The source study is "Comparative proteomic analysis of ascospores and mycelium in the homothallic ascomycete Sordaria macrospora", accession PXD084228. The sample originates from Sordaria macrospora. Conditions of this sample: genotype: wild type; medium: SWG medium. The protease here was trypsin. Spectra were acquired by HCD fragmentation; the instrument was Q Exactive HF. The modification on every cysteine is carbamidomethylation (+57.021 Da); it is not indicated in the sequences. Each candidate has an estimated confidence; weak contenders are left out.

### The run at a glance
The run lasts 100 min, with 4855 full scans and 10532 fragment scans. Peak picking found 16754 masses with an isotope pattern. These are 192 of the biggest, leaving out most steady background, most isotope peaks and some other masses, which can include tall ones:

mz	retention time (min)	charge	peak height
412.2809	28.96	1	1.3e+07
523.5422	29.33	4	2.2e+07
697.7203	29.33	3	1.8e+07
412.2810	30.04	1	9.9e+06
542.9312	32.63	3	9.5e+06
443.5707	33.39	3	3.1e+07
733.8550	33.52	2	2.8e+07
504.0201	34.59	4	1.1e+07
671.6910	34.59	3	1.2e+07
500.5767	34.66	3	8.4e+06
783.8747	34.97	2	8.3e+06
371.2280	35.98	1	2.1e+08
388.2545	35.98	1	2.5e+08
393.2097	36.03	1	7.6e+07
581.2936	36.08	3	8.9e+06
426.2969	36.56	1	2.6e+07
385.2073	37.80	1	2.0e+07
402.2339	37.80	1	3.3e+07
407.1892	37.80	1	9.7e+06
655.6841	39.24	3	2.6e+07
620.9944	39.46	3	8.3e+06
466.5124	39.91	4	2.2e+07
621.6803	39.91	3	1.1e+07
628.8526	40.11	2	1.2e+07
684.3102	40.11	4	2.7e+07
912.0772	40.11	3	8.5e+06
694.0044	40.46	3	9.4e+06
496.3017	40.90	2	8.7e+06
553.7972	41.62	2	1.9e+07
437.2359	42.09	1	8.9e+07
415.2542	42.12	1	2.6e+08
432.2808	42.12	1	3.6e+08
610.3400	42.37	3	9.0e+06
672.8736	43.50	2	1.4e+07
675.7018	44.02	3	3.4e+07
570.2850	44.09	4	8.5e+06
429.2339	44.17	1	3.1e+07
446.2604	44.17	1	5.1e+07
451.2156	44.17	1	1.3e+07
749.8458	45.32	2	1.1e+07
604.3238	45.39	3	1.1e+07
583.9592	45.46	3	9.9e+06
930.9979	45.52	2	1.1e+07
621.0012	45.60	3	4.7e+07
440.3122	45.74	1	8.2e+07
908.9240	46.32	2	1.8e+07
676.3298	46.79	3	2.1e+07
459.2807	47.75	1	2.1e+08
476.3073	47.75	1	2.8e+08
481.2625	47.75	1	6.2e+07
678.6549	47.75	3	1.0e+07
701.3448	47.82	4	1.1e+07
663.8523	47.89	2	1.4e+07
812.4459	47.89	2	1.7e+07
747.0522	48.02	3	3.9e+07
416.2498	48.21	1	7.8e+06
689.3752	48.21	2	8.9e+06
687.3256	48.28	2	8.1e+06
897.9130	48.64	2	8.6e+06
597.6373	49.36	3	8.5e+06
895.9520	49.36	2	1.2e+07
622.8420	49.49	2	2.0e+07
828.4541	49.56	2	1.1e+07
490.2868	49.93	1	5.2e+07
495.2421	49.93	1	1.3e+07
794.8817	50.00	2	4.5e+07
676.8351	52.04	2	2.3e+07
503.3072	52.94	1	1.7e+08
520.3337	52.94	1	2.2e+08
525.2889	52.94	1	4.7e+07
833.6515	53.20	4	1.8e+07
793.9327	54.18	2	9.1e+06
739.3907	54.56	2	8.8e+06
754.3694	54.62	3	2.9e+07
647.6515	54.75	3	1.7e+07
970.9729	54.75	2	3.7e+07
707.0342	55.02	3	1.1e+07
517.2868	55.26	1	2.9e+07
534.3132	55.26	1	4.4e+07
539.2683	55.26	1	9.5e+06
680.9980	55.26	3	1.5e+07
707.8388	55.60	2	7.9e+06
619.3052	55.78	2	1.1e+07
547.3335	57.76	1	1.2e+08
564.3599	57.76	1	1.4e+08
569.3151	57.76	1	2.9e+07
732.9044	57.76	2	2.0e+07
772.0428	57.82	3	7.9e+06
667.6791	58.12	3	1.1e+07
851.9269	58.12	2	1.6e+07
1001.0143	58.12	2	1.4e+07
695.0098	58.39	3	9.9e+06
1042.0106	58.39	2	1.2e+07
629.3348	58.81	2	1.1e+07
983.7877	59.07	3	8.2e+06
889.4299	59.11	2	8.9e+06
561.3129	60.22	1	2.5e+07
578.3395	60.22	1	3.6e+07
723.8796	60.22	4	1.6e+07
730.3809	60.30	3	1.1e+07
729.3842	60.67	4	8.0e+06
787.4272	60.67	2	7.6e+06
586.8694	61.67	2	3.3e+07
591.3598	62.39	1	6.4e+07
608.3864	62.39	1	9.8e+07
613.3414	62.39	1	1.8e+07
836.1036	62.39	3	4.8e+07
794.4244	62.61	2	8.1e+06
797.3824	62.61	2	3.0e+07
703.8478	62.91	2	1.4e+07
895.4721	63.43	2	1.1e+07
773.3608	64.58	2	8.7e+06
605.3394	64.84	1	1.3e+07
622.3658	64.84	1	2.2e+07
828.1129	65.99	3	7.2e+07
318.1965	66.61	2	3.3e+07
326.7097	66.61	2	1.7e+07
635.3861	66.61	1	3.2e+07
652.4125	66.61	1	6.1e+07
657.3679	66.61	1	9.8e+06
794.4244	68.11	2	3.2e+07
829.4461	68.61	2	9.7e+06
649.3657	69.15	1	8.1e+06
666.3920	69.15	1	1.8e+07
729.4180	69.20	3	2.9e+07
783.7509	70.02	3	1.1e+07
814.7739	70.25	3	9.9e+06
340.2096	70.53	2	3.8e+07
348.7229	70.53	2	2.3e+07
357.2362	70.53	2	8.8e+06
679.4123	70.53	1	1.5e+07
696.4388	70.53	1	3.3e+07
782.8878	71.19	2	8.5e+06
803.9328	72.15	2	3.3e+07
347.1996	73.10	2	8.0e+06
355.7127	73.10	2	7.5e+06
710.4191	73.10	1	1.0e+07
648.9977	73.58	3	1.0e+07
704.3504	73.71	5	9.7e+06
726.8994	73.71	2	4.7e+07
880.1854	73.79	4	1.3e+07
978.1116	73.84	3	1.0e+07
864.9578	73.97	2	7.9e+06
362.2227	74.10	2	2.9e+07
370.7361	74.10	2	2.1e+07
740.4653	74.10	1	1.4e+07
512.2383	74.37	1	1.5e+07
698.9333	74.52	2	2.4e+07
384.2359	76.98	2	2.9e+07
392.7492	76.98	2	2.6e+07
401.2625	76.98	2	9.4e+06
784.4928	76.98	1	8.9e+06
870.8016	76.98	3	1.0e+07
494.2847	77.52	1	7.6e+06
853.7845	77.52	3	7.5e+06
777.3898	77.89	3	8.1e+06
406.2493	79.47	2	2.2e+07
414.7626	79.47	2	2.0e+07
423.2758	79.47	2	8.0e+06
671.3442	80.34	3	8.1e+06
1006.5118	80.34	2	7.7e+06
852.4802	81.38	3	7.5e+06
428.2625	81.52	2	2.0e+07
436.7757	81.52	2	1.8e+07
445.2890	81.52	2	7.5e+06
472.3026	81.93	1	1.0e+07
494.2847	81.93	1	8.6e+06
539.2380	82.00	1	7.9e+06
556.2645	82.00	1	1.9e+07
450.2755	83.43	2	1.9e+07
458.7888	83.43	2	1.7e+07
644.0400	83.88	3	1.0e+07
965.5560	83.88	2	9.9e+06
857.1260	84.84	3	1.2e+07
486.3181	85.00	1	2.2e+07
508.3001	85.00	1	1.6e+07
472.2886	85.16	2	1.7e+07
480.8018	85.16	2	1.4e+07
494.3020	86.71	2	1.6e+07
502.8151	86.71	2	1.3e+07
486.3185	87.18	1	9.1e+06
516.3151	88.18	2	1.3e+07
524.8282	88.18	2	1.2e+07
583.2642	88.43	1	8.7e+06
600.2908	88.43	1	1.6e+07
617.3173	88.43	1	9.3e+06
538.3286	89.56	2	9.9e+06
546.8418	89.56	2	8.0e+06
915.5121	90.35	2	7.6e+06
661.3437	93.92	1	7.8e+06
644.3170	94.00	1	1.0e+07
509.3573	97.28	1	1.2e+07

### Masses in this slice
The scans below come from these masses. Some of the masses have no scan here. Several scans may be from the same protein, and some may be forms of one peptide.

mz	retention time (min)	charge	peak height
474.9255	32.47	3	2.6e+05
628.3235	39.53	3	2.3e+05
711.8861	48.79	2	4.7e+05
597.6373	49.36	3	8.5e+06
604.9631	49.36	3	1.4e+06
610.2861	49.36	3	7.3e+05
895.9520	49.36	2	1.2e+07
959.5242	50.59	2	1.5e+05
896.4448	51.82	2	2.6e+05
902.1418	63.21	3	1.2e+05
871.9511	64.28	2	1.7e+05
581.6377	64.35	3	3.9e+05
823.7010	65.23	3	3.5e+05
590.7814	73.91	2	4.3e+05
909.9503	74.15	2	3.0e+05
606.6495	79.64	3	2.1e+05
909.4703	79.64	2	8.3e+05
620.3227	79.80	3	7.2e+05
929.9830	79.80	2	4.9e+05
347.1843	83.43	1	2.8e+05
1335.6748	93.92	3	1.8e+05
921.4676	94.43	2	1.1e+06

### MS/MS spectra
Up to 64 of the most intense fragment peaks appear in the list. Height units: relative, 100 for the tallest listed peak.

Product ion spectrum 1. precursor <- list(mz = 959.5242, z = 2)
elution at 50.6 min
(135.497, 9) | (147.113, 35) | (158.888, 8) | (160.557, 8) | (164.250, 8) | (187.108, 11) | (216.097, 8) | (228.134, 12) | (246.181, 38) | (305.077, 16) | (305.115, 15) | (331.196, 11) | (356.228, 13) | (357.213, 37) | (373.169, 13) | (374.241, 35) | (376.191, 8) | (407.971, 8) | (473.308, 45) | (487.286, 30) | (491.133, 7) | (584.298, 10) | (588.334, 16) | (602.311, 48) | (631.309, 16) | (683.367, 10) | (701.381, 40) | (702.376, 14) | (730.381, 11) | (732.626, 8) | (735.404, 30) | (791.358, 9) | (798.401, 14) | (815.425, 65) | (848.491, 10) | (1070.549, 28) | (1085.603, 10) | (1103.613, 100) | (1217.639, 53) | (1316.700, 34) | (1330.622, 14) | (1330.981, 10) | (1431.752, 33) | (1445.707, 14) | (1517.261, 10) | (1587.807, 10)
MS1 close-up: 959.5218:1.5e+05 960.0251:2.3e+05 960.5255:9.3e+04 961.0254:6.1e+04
Peak annotations: {"147.113": "y1", "246.181": "y2", "374.241": "y3", "473.308": "y4", "588.334": "y5", "735.404": "y6", "848.491": "y7", "1103.613": "y10", "1217.639": "y11", "1316.700": "y12", "1431.752": "y13", "1587.807": "y15", "331.196": "b3", "487.286": "b5", "602.311": "b6", "701.381": "b7", "815.425": "b8", "1070.549": "b11", "1445.707": "b14", "356.228": "y3-H2O", "357.213": "y3-NH3", "1085.603": "y10-H2O", "584.298": "b6-H2O", "683.367": "b7-H2O", "798.401": "b8-NH3", "228.134": "internal VQ", "373.169": "internal TGVD", "631.309": "internal PSALFD"}
Proposed peptides:
1. KTTGVDVNPSALFDVQVK 99%
Protein: Alpha-1,4 glucan phosphorylase (SMACR_09126, A0A8S8ZGG3)

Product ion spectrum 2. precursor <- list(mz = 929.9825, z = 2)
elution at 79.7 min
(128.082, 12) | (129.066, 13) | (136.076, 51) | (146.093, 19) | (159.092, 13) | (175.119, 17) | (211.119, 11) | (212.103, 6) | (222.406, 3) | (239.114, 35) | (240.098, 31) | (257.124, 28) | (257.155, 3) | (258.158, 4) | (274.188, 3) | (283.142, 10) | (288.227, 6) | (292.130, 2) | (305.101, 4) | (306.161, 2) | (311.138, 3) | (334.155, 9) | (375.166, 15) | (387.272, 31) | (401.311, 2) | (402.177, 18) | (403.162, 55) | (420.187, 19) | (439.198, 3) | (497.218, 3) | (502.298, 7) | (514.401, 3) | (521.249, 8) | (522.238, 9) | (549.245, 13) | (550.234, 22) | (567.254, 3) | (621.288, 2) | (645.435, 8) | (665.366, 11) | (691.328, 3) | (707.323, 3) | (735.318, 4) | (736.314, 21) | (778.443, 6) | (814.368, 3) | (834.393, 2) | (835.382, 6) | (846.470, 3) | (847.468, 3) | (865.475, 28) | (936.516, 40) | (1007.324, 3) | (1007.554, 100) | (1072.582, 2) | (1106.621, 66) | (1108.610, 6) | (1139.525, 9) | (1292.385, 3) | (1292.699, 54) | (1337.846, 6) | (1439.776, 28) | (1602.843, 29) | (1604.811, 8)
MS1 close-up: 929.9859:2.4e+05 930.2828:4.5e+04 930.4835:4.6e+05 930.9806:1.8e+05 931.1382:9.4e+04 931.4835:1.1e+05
Peak annotations: {"175.119": "y1", "274.188": "y2", "387.272": "y3", "502.298": "y4", "665.366": "y5", "778.443": "y6", "865.475": "y7", "936.516": "y8", "1007.554": "y9", "1106.621": "y10", "1292.699": "y11", "1439.776": "y12", "1602.843": "y13", "257.124": "b2", "420.187": "b3", "567.254": "b4", "847.468": "y7-H2O", "239.114": "b2-H2O", "240.098": "b2-NH3", "402.177": "b3-H2O", "403.162": "b3-NH3", "549.245": "b4-H2O", "550.234": "b4-NH3", "735.318": "b5-H2O", "736.314": "b5-NH3", "834.393": "b6-H2O", "835.382": "b6-NH3", "283.142": "internal YF-CO", "292.130": "internal QY", "306.161": "internal FW-CO", "311.138": "internal YF", "334.155": "internal FW", "439.198": "internal QYF", "497.218": "internal YFW", "136.076": "immonium Y", "159.092": "immonium W"}
Proposed peptides:
1. QQYFWVAASLYDIVR 99%
Protein: Alpha-1,4 glucan phosphorylase (SMACR_09126, A0A8S8ZGG3)

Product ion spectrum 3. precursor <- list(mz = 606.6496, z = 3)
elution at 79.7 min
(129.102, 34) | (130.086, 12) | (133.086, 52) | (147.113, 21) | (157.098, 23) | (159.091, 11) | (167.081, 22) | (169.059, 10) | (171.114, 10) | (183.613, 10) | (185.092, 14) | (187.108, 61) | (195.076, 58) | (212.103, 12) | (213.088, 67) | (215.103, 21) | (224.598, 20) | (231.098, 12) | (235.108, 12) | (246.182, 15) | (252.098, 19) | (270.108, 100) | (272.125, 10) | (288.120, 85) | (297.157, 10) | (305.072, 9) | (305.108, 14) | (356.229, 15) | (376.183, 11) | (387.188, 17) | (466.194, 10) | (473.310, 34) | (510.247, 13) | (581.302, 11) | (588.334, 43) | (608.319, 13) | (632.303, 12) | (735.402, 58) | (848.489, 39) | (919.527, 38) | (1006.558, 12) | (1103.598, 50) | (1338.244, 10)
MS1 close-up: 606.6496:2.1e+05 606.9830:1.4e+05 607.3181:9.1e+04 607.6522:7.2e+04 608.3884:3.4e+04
Compared with scan 1, this peptide measures about 100.11 Da lighter. Shared peaks include scan 1's y1, y2, y4, y5, y6 and y7. Moved by the same mass: scan 1's b5 to 387.188 (b4 here).
Peak annotations: {"147.113": "y1", "246.182": "y2", "473.310": "y4", "588.334": "y5", "735.402": "y6", "848.489": "y7", "919.527": "y8", "1006.558": "y9", "231.098": "b2", "288.120": "b3", "387.188": "b4", "129.102": "y1-H2O", "130.086": "y1-NH3", "356.229": "y3-H2O", "213.088": "b2-H2O", "270.108": "b3-H2O", "157.098": "internal GV", "167.081": "internal PS-H2O", "185.092": "internal PS", "187.108": "internal VD-CO", "212.103": "internal NP", "215.103": "internal VD", "272.125": "internal GVD"}
Proposed peptides:
1. (+27.99)-TTGVDVNPSALFDVQVK 90%
Protein: Alpha-1,4 glucan phosphorylase (SMACR_09126, A0A8S8ZGG3)

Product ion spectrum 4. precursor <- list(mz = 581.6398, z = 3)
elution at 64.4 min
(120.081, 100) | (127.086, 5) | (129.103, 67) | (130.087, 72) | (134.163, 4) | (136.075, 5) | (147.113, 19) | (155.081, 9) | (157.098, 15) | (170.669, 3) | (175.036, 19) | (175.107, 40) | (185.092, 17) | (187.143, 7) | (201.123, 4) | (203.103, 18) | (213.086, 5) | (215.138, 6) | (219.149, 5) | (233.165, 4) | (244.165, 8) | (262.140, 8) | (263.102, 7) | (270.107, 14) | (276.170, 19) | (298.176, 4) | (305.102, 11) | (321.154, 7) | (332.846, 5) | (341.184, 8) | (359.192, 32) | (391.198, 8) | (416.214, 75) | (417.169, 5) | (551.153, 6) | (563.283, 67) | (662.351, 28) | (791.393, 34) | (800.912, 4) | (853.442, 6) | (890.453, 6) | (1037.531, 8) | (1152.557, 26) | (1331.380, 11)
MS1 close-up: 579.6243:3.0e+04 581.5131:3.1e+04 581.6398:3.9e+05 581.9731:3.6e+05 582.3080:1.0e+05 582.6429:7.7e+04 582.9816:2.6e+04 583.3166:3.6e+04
Peak annotations: {"147.113": "y1", "262.140": "y2", "359.192": "y3", "416.214": "y4", "563.283": "y5", "662.351": "y6", "791.393": "y7", "1037.531": "y9", "1152.557": "y10", "203.103": "b2", "853.442": "b7", "129.103": "y1-H2O", "130.087": "y1-NH3", "341.184": "y3-H2O", "185.092": "b2-H2O", "298.176": "b3-H2O", "175.107": "a2", "127.086": "internal GP-CO", "155.081": "internal GP", "187.143": "internal TI-CO", "213.086": "internal PD", "215.138": "internal TI", "263.102": "internal DF", "270.107": "internal GPD", "276.170": "internal FK", "391.198": "internal FKD", "120.081": "immonium F"}
Proposed peptides:
1. TTIFKDFVEVFGPDK 99%
Protein: Alpha-1,4 glucan phosphorylase (SMACR_09126, A0A8S8ZGG3)

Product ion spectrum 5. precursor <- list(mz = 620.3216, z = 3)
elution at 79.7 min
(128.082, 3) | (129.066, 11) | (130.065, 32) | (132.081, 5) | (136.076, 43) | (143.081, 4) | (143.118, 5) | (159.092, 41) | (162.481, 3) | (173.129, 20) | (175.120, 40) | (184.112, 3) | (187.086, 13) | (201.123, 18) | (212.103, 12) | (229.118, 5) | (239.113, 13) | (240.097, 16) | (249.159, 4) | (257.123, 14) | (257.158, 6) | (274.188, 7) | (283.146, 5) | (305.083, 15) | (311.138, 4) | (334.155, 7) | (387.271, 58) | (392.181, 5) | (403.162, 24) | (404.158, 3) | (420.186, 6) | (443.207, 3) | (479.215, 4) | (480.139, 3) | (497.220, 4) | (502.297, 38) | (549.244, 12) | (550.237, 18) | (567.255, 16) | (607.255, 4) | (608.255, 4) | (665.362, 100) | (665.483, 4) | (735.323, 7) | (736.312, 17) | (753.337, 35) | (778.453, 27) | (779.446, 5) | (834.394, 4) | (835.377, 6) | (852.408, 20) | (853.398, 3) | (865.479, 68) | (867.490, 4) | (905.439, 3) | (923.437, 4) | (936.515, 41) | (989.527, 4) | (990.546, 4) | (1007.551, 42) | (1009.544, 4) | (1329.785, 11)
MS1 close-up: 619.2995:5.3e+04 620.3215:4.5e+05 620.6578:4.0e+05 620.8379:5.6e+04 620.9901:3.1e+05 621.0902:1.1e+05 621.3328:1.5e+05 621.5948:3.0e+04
Same neutral mass as scan 2, at another charge and at about the same time. The peaks in common include scan 2's y2, y3, y4, y5, y6, y7, y8 and y9.
Peak annotations: {"175.120": "y1", "274.188": "y2", "387.271": "y3", "502.297": "y4", "665.362": "y5", "778.453": "y6", "865.479": "y7", "936.515": "y8", "1007.551": "y9", "257.123": "b2", "420.186": "b3", "567.255": "b4", "753.337": "b5", "852.408": "b6", "923.437": "b7", "257.158": "y2-NH3", "989.527": "y9-H2O", "239.113": "b2-H2O", "240.097": "b2-NH3", "403.162": "b3-NH3", "549.244": "b4-H2O", "550.237": "b4-NH3", "735.323": "b5-H2O", "736.312": "b5-NH3", "834.394": "b6-H2O", "835.377": "b6-NH3", "905.439": "b7-H2O", "143.081": "internal AA", "173.129": "internal SL-CO", "201.123": "internal SL", "229.118": "internal DI", "283.146": "internal YF-CO", "311.138": "internal YF", "334.155": "internal FW", "392.181": "internal LYD", "479.215": "internal SLYD", "497.220": "internal YFW", "136.076": "immonium Y", "159.092": "immonium W"}
Proposed peptides:
1. QQYFWVAASLYDIVR 99%
Protein: Alpha-1,4 glucan phosphorylase (SMACR_09126, A0A8S8ZGG3)

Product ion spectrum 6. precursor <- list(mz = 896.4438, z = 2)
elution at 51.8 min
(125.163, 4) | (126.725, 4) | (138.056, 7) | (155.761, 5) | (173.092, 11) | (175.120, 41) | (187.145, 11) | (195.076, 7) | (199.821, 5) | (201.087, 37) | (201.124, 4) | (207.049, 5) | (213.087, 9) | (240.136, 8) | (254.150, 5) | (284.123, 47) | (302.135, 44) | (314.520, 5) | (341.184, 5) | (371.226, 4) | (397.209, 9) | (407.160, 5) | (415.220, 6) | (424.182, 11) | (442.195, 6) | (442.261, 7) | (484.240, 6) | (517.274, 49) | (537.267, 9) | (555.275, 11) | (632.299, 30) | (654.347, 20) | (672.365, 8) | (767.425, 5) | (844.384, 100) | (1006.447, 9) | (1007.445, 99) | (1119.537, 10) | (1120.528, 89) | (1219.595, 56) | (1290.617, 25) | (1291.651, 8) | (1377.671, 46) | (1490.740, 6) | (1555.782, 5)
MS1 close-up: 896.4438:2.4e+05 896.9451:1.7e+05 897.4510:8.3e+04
Peak annotations: {"175.120": "y1", "517.274": "y4", "632.299": "y5", "844.384": "y7", "1007.445": "y8", "1120.528": "y9", "1219.595": "y10", "1290.617": "y11", "1377.671": "y12", "1490.740": "y13", "201.087": "b2", "302.135": "b3", "415.220": "b4", "672.365": "b7", "284.123": "b3-H2O", "397.209": "b4-H2O", "484.240": "b5-H2O", "555.275": "b6-H2O", "654.347": "b7-H2O", "767.425": "b8-H2O", "173.092": "a2", "201.124": "internal IS", "213.087": "internal PN(+0.98)"}
Proposed peptides:
1. AETISAVLYPN(+0.98)DNLDR 98%
Protein: Alpha-1,4 glucan phosphorylase (SMACR_09126, A0A8S8ZGG3)

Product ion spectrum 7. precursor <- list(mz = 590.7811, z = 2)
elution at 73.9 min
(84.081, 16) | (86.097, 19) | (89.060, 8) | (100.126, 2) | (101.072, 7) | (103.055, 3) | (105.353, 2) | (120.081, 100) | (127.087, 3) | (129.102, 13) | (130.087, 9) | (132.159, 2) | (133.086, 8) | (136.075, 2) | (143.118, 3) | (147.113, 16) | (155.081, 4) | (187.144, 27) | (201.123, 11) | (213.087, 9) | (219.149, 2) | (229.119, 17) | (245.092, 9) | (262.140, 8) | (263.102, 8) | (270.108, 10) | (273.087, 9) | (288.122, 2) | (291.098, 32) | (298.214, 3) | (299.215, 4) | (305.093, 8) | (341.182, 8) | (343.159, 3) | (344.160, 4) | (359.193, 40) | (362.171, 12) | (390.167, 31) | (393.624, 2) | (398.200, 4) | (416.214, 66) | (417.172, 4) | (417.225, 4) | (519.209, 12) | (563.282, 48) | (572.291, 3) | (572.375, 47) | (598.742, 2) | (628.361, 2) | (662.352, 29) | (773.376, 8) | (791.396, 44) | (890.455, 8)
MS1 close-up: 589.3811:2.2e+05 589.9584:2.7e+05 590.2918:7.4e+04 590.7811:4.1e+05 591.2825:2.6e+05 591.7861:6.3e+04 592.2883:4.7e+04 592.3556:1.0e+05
Against scan 4, the neutral mass is about 562.35 Da lighter. Recurring here: scan 4's y1, y2, y3, y4, y5, y6 and y7. Shifted by that mass: that scan's b7 to 291.098 (b2 here).
Peak annotations: {"147.113": "y1", "262.140": "y2", "359.193": "y3", "416.214": "y4", "563.282": "y5", "662.352": "y6", "791.396": "y7", "890.455": "y8", "291.098": "b2", "390.167": "b3", "519.209": "b4", "129.102": "y1-H2O", "130.087": "y1-NH3", "341.182": "y3-H2O", "398.200": "y4-H2O", "273.087": "b2-H2O", "263.102": "a2", "362.171": "a3", "127.087": "internal GP-CO", "155.081": "internal GP", "201.123": "internal VE-CO", "213.087": "internal PD", "229.119": "internal VE", "270.108": "internal GPD", "84.081": "immonium K-NH3", "120.081": "immonium F"}
Proposed peptides:
1. (+27.99)-DFVEVFGPDK 90%
Protein: Alpha-1,4 glucan phosphorylase (SMACR_09126, A0A8S8ZGG3)

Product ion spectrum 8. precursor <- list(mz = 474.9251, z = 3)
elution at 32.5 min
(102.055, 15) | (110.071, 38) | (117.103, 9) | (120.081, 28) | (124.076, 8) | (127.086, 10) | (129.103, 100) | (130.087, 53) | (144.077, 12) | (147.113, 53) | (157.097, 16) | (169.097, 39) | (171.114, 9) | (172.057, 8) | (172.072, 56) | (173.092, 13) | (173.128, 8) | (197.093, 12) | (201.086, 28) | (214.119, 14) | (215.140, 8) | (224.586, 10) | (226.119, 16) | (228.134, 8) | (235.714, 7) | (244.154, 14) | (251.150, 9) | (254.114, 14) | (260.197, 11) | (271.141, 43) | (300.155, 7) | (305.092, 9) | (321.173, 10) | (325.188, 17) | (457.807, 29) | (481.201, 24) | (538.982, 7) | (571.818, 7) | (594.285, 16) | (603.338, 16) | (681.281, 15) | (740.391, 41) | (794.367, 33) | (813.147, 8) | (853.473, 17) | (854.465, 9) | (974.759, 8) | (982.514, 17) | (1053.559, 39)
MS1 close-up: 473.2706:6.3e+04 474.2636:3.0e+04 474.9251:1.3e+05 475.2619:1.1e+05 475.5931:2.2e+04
Peak annotations: {"147.113": "y1", "260.197": "y2", "603.338": "y5", "740.391": "y6", "853.473": "y7", "982.514": "y8", "1053.559": "y9", "214.119": "b2", "271.141": "b3", "129.103": "y1-H2O", "130.087": "y1-NH3", "197.093": "b2-NH3", "254.114": "b3-NH3", "228.134": "internal GVA", "300.155": "internal VAE", "102.055": "immonium E", "110.071": "immonium H"}
Proposed peptides:
1. VNGVAELHS(+27.99)DLIK 85%
Protein: Alpha-1,4 glucan phosphorylase (SMACR_09126, A0A8S8ZGG3)

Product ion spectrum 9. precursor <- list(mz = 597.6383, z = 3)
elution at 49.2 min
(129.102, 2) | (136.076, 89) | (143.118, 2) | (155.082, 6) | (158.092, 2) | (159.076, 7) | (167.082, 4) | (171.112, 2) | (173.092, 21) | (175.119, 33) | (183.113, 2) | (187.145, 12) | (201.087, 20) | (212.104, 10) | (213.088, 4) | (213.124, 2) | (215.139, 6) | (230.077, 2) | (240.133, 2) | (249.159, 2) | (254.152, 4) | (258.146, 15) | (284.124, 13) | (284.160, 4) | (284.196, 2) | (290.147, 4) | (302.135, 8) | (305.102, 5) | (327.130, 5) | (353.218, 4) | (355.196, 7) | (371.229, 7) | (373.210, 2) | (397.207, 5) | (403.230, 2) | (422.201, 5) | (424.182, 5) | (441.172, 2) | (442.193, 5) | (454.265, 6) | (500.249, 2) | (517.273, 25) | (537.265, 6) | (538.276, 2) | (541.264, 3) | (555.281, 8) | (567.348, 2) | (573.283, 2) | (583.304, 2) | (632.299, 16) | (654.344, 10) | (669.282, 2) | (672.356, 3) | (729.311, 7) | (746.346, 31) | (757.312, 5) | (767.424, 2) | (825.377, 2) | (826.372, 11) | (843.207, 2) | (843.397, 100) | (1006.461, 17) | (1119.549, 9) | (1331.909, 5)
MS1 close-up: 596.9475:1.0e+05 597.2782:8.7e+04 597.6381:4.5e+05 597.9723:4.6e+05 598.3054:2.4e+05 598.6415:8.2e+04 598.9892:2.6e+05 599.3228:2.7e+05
Compared with scan 6, the neutral mass is about 0.98 Da lighter. Recurring here: that scan's b2, b3, b7, y1, y4 and y5. Shifted by that mass: that scan's y7 to 843.397, y8 to 1006.461, y9 to 1119.549.
Peak annotations: {"175.119": "y1", "290.147": "y2", "403.230": "y3", "517.273": "y4", "632.299": "y5", "746.346": "y6", "843.397": "y7", "422.201": "y7++", "1006.461": "y8", "1119.549": "y9", "201.087": "b2", "302.135": "b3", "573.283": "b6", "672.356": "b7", "158.092": "y1-NH3", "500.249": "y4-NH3", "729.311": "y6-NH3", "826.372": "y7-NH3", "284.124": "b3-H2O", "397.207": "b4-H2O", "555.281": "b6-H2O", "654.344": "b7-H2O", "767.424": "b8-H2O", "173.092": "a2", "143.118": "internal AV-CO", "159.076": "internal SA", "171.112": "internal AV", "187.145": "internal TI-CO", "212.104": "internal PN", "215.139": "internal TI", "230.077": "internal ND", "240.133": "internal SAV-H2O", "258.146": "internal SAV", "284.196": "internal AVL", "327.130": "internal PND", "371.229": "internal ISAV", "373.210": "internal TISA", "441.172": "internal PNDN", "669.282": "internal PNDNLD", "136.076": "immonium Y"}
Proposed peptides:
1. AETISAVLYPNDNLDR 99%
Protein: Alpha-1,4 glucan phosphorylase (SMACR_09126, A0A8S8ZGG3)

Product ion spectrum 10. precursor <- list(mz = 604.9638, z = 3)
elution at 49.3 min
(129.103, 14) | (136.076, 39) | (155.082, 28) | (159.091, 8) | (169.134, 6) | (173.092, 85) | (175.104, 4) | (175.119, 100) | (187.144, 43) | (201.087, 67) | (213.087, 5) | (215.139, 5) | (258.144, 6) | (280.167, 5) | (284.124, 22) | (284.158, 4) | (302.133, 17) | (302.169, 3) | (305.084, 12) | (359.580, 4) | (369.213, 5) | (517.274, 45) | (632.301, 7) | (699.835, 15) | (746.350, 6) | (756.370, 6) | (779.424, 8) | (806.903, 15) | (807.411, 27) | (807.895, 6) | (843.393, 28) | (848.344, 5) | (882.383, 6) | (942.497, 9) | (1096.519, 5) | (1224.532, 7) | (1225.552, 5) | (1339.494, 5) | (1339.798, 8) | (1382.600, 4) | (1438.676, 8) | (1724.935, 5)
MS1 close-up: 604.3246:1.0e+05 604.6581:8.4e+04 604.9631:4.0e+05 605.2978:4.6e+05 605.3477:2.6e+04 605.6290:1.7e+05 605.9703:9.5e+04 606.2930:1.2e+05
Peak annotations: no assignments
Proposed peptides: unidentified

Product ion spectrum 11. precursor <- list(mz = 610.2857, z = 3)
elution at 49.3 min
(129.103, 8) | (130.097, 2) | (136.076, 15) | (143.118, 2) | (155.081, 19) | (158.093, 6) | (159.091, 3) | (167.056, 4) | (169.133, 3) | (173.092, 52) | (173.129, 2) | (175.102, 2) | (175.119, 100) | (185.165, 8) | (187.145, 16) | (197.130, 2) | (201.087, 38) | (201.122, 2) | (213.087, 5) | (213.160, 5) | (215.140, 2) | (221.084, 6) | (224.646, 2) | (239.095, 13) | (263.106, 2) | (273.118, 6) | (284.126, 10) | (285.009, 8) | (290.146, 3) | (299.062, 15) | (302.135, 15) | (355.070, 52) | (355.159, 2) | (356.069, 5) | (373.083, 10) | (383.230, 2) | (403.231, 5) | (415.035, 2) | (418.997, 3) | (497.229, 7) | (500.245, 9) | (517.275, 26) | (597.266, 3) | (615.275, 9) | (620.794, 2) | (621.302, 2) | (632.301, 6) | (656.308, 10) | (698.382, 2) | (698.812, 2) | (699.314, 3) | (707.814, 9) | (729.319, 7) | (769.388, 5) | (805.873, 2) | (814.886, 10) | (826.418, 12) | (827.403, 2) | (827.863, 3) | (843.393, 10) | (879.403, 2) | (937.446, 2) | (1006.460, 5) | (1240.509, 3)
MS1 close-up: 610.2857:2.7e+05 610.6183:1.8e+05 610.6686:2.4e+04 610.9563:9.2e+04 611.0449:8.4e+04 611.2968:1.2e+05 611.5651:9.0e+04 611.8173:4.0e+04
Peak annotations: no assignments
Proposed peptides: not identified

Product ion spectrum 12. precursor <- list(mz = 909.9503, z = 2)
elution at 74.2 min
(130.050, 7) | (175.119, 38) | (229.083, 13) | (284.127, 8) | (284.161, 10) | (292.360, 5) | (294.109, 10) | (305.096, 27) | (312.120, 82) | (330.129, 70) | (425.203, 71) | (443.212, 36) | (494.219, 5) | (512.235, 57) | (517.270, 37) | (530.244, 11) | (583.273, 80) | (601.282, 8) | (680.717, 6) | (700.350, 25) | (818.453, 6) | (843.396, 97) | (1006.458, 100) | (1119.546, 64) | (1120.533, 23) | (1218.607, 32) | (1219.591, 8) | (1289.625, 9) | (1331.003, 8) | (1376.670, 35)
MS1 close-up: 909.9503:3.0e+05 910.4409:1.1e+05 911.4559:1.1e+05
Compared with scan 9, this peptide measures about 27.99 Da heavier. Recurring here: that scan's y1, y4, y7, y8 and y9. Shifted by that mass: scan 9's b2 to 229.083, b3 to 330.129, b6 to 601.282, b7 to 700.350.
Peak annotations: {"175.119": "y1", "517.270": "y4", "843.396": "y7", "1006.458": "y8", "1119.546": "y9", "1218.607": "y10", "1376.670": "y12", "229.083": "b2", "330.129": "b3", "443.212": "b4", "530.244": "b5", "601.282": "b6", "700.350": "b7", "312.120": "b3-H2O", "425.203": "b4-H2O", "512.235": "b5-H2O", "583.273": "b6-H2O"}
Proposed peptides:
1. (+27.99)-AETISAVLYPNDNLDR 90%
Protein: Alpha-1,4 glucan phosphorylase (SMACR_09126, A0A8S8ZGG3)

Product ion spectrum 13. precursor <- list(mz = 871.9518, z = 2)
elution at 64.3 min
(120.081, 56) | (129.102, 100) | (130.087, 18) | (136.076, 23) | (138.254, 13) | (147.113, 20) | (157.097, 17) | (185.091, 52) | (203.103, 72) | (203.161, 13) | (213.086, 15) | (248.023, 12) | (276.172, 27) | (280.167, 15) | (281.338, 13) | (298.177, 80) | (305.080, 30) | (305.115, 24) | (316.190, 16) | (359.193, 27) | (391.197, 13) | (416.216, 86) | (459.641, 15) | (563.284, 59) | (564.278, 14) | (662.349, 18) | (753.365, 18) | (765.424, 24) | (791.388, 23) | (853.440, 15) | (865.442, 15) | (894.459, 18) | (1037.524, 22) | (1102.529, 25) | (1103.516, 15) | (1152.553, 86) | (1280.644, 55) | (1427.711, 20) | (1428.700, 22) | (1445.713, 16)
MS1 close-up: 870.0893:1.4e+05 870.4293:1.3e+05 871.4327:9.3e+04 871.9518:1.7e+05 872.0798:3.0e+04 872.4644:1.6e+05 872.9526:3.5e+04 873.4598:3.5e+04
Same neutral mass as scan 4, in a different charge state and at about the same time. Recurring here: that scan's y1, y3, y4, y5, y6, y7, y9 and y10.
Peak annotations: {"147.113": "y1", "359.193": "y3", "416.216": "y4", "563.284": "y5", "662.349": "y6", "791.388": "y7", "1037.524": "y9", "1152.553": "y10", "1280.644": "y11", "1427.711": "y12", "203.103": "b2", "316.190": "b3", "853.440": "b7", "129.102": "y1-H2O", "130.087": "y1-NH3", "185.091": "b2-H2O", "298.177": "b3-H2O", "213.086": "internal PD", "276.172": "internal FK", "391.197": "internal FKD", "120.081": "immonium F"}
Proposed peptides:
1. TTIFKDFVEVFGPDK 99%
Protein: Alpha-1,4 glucan phosphorylase (SMACR_09126, A0A8S8ZGG3)

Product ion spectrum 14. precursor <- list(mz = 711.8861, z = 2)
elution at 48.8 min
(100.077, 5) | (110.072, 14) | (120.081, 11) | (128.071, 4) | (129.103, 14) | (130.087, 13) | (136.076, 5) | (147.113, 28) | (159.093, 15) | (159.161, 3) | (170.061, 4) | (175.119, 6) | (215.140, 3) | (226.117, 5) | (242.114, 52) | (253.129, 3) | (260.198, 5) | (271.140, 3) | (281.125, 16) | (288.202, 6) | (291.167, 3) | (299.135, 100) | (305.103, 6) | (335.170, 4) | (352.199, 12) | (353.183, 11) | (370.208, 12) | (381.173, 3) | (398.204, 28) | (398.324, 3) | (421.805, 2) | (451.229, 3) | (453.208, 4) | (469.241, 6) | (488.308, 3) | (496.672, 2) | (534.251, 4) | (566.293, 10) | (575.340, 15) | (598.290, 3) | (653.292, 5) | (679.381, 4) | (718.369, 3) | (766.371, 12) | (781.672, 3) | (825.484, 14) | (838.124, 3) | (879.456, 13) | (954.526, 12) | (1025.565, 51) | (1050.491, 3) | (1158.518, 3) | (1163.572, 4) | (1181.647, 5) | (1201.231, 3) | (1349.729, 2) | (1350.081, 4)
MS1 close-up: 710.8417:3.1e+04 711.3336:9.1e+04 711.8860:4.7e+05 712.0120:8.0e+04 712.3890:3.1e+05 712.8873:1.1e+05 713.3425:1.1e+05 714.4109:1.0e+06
Peak annotations: {"147.113": "y1", "260.198": "y2", "488.308": "y4", "575.340": "y5", "825.484": "y7", "954.526": "y8", "1025.565": "y9", "1181.647": "y11", "128.071": "b1", "242.114": "b2", "299.135": "b3", "398.204": "b4", "469.241": "b5", "598.290": "b6", "1050.491": "b10", "1163.572": "b11", "129.103": "y1-H2O", "130.087": "y1-NH3", "281.125": "b3-H2O", "451.229": "b5-H2O", "100.077": "a1", "271.140": "a3", "370.208": "a4", "453.208": "internal LHSD", "110.072": "immonium H"}
Proposed peptides:
1. (+27.99)-VNGVAELHSDLIK 85%
Protein: Alpha-1,4 glucan phosphorylase (SMACR_09126, A0A8S8ZGG3)

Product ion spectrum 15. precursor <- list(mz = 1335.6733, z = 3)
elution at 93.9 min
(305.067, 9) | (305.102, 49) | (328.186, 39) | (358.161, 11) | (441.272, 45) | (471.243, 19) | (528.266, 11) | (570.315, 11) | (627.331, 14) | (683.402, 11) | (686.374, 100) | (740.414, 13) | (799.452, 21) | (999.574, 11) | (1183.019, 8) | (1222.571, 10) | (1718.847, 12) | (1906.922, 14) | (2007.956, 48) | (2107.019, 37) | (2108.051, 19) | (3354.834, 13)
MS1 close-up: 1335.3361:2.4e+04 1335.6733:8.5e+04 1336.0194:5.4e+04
Peak annotations: {"686.374": "y6", "799.452": "y7", "999.574": "y9", "1718.847": "y15", "1906.922": "y17", "441.272": "b4", "683.402": "b6", "740.414": "b7", "328.186": "internal LVD", "358.161": "internal DLE"}
Proposed peptides:
1. ILVDLEGLDWEEAWNIVTSTFGYTNHTVLPEALEK at M+2 30%
2. ILVDLEGLDWEEAWN(+0.98)IVTSTFGYTNHTVLPEALEK at M+1 15%
3. ILVDLEGLDWEEAWNIVTSTFGYTN(+0.98)HTVLPEALEK at M+1 10%
A deamidated peptide is hard to tell from a heavier isotope of the unmodified one.
Protein: Alpha-1,4 glucan phosphorylase (SMACR_09126, A0A8S8ZGG3), if the peptide is right

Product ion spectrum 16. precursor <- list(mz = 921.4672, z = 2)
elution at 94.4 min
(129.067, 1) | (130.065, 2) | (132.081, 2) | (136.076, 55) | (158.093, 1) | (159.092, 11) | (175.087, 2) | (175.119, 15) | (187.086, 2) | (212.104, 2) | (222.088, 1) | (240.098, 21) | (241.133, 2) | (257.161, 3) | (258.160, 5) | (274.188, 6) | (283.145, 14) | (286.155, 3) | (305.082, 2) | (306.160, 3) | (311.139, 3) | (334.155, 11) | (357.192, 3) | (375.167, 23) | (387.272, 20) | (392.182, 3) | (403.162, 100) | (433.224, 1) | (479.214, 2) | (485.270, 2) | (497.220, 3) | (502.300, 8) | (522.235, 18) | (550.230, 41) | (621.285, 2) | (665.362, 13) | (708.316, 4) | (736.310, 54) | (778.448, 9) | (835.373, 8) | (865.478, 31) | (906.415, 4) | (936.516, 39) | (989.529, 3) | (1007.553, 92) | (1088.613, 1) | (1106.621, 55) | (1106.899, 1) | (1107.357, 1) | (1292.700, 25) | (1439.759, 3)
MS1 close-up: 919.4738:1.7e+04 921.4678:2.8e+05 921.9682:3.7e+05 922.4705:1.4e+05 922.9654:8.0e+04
Relative to scan 5, the neutral mass is about 17.02 Da lighter. The peaks in common include that scan's y2, y3, y4, y5, y6, y7, y8 and y9. Shifted by that mass: scan 5's b2 to 240.098, b3 to 403.162, b4 to 550.230, b5 to 736.310, b6 to 835.373.
Peak annotations: {"175.119": "y1", "274.188": "y2", "387.272": "y3", "502.300": "y4", "665.362": "y5", "778.448": "y6", "865.478": "y7", "936.516": "y8", "1007.553": "y9", "1106.621": "y10", "1292.700": "y11", "1439.759": "y12", "240.098": "b2", "403.162": "b3", "550.230": "b4", "736.310": "b5", "835.373": "b6", "906.415": "b7", "158.093": "y1-NH3", "257.161": "y2-NH3", "485.270": "y4-NH3", "1088.613": "y10-H2O", "222.088": "b2-H2O", "212.104": "a2", "375.167": "a3", "522.235": "a4", "708.316": "a5", "258.160": "internal WV-CO", "283.145": "internal YF-CO", "286.155": "internal WV", "306.160": "internal FW-CO", "311.139": "internal YF", "334.155": "internal FW", "357.192": "internal WVA", "392.182": "internal LYD", "433.224": "internal FWV", "479.214": "internal SLYD", "497.220": "internal YFW", "136.076": "immonium Y", "159.092": "immonium W"}
Proposed peptides:
1. (-17.03)-QQYFWVAASLYDIVR 99%
Protein: Alpha-1,4 glucan phosphorylase (SMACR_09126, A0A8S8ZGG3)

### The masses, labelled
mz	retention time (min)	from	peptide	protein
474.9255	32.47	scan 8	VNGVAELHS(+27.99)DLIK	Alpha-1,4 glucan phosphorylase (A0A8S8ZGG3)
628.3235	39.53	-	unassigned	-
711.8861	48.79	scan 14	(+27.99)-VNGVAELHSDLIK	Alpha-1,4 glucan phosphorylase (A0A8S8ZGG3)
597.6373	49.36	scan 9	AETISAVLYPNDNLDR	Alpha-1,4 glucan phosphorylase (A0A8S8ZGG3)
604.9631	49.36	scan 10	unassigned	-
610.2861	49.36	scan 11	unassigned	-
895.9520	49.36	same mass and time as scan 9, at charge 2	AETISAVLYPNDNLDR	Alpha-1,4 glucan phosphorylase (A0A8S8ZGG3)
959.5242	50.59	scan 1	KTTGVDVNPSALFDVQVK	Alpha-1,4 glucan phosphorylase (A0A8S8ZGG3)
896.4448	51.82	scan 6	AETISAVLYPN(+0.98)DNLDR	Alpha-1,4 glucan phosphorylase (A0A8S8ZGG3)
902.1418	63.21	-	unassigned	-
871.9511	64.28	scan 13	TTIFKDFVEVFGPDK	Alpha-1,4 glucan phosphorylase (A0A8S8ZGG3)
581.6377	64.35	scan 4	TTIFKDFVEVFGPDK	Alpha-1,4 glucan phosphorylase (A0A8S8ZGG3)
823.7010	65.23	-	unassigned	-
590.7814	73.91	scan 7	(+27.99)-DFVEVFGPDK	Alpha-1,4 glucan phosphorylase (A0A8S8ZGG3)
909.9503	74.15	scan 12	(+27.99)-AETISAVLYPNDNLDR	Alpha-1,4 glucan phosphorylase (A0A8S8ZGG3)
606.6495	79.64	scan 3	(+27.99)-TTGVDVNPSALFDVQVK	Alpha-1,4 glucan phosphorylase (A0A8S8ZGG3)
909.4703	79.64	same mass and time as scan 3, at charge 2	(+27.99)-TTGVDVNPSALFDVQVK	Alpha-1,4 glucan phosphorylase (A0A8S8ZGG3)
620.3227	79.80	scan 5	QQYFWVAASLYDIVR	Alpha-1,4 glucan phosphorylase (A0A8S8ZGG3)
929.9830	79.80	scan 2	QQYFWVAASLYDIVR	Alpha-1,4 glucan phosphorylase (A0A8S8ZGG3)
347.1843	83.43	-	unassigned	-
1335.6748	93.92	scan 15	ILVDLEGLDWEEAWNIVTSTFGYTNHTVLPEALEK at M+2 (only a guess)	Alpha-1,4 glucan phosphorylase (A0A8S8ZGG3), if the peptide is right
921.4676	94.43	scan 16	(-17.03)-QQYFWVAASLYDIVR	Alpha-1,4 glucan phosphorylase (A0A8S8ZGG3)

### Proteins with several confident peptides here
- Scans 1, 2, 3, 4, 5, 6, 7, 8, 9, 12, 13, 14 and 16: 7 peptides of Alpha-1,4 glucan phosphorylase (SMACR_09126, A0A8S8ZGG3). These scans cover residues 330-345, 353-367, 502-529 and 603-620 of its 887 residues. Scan 15 may belong here too.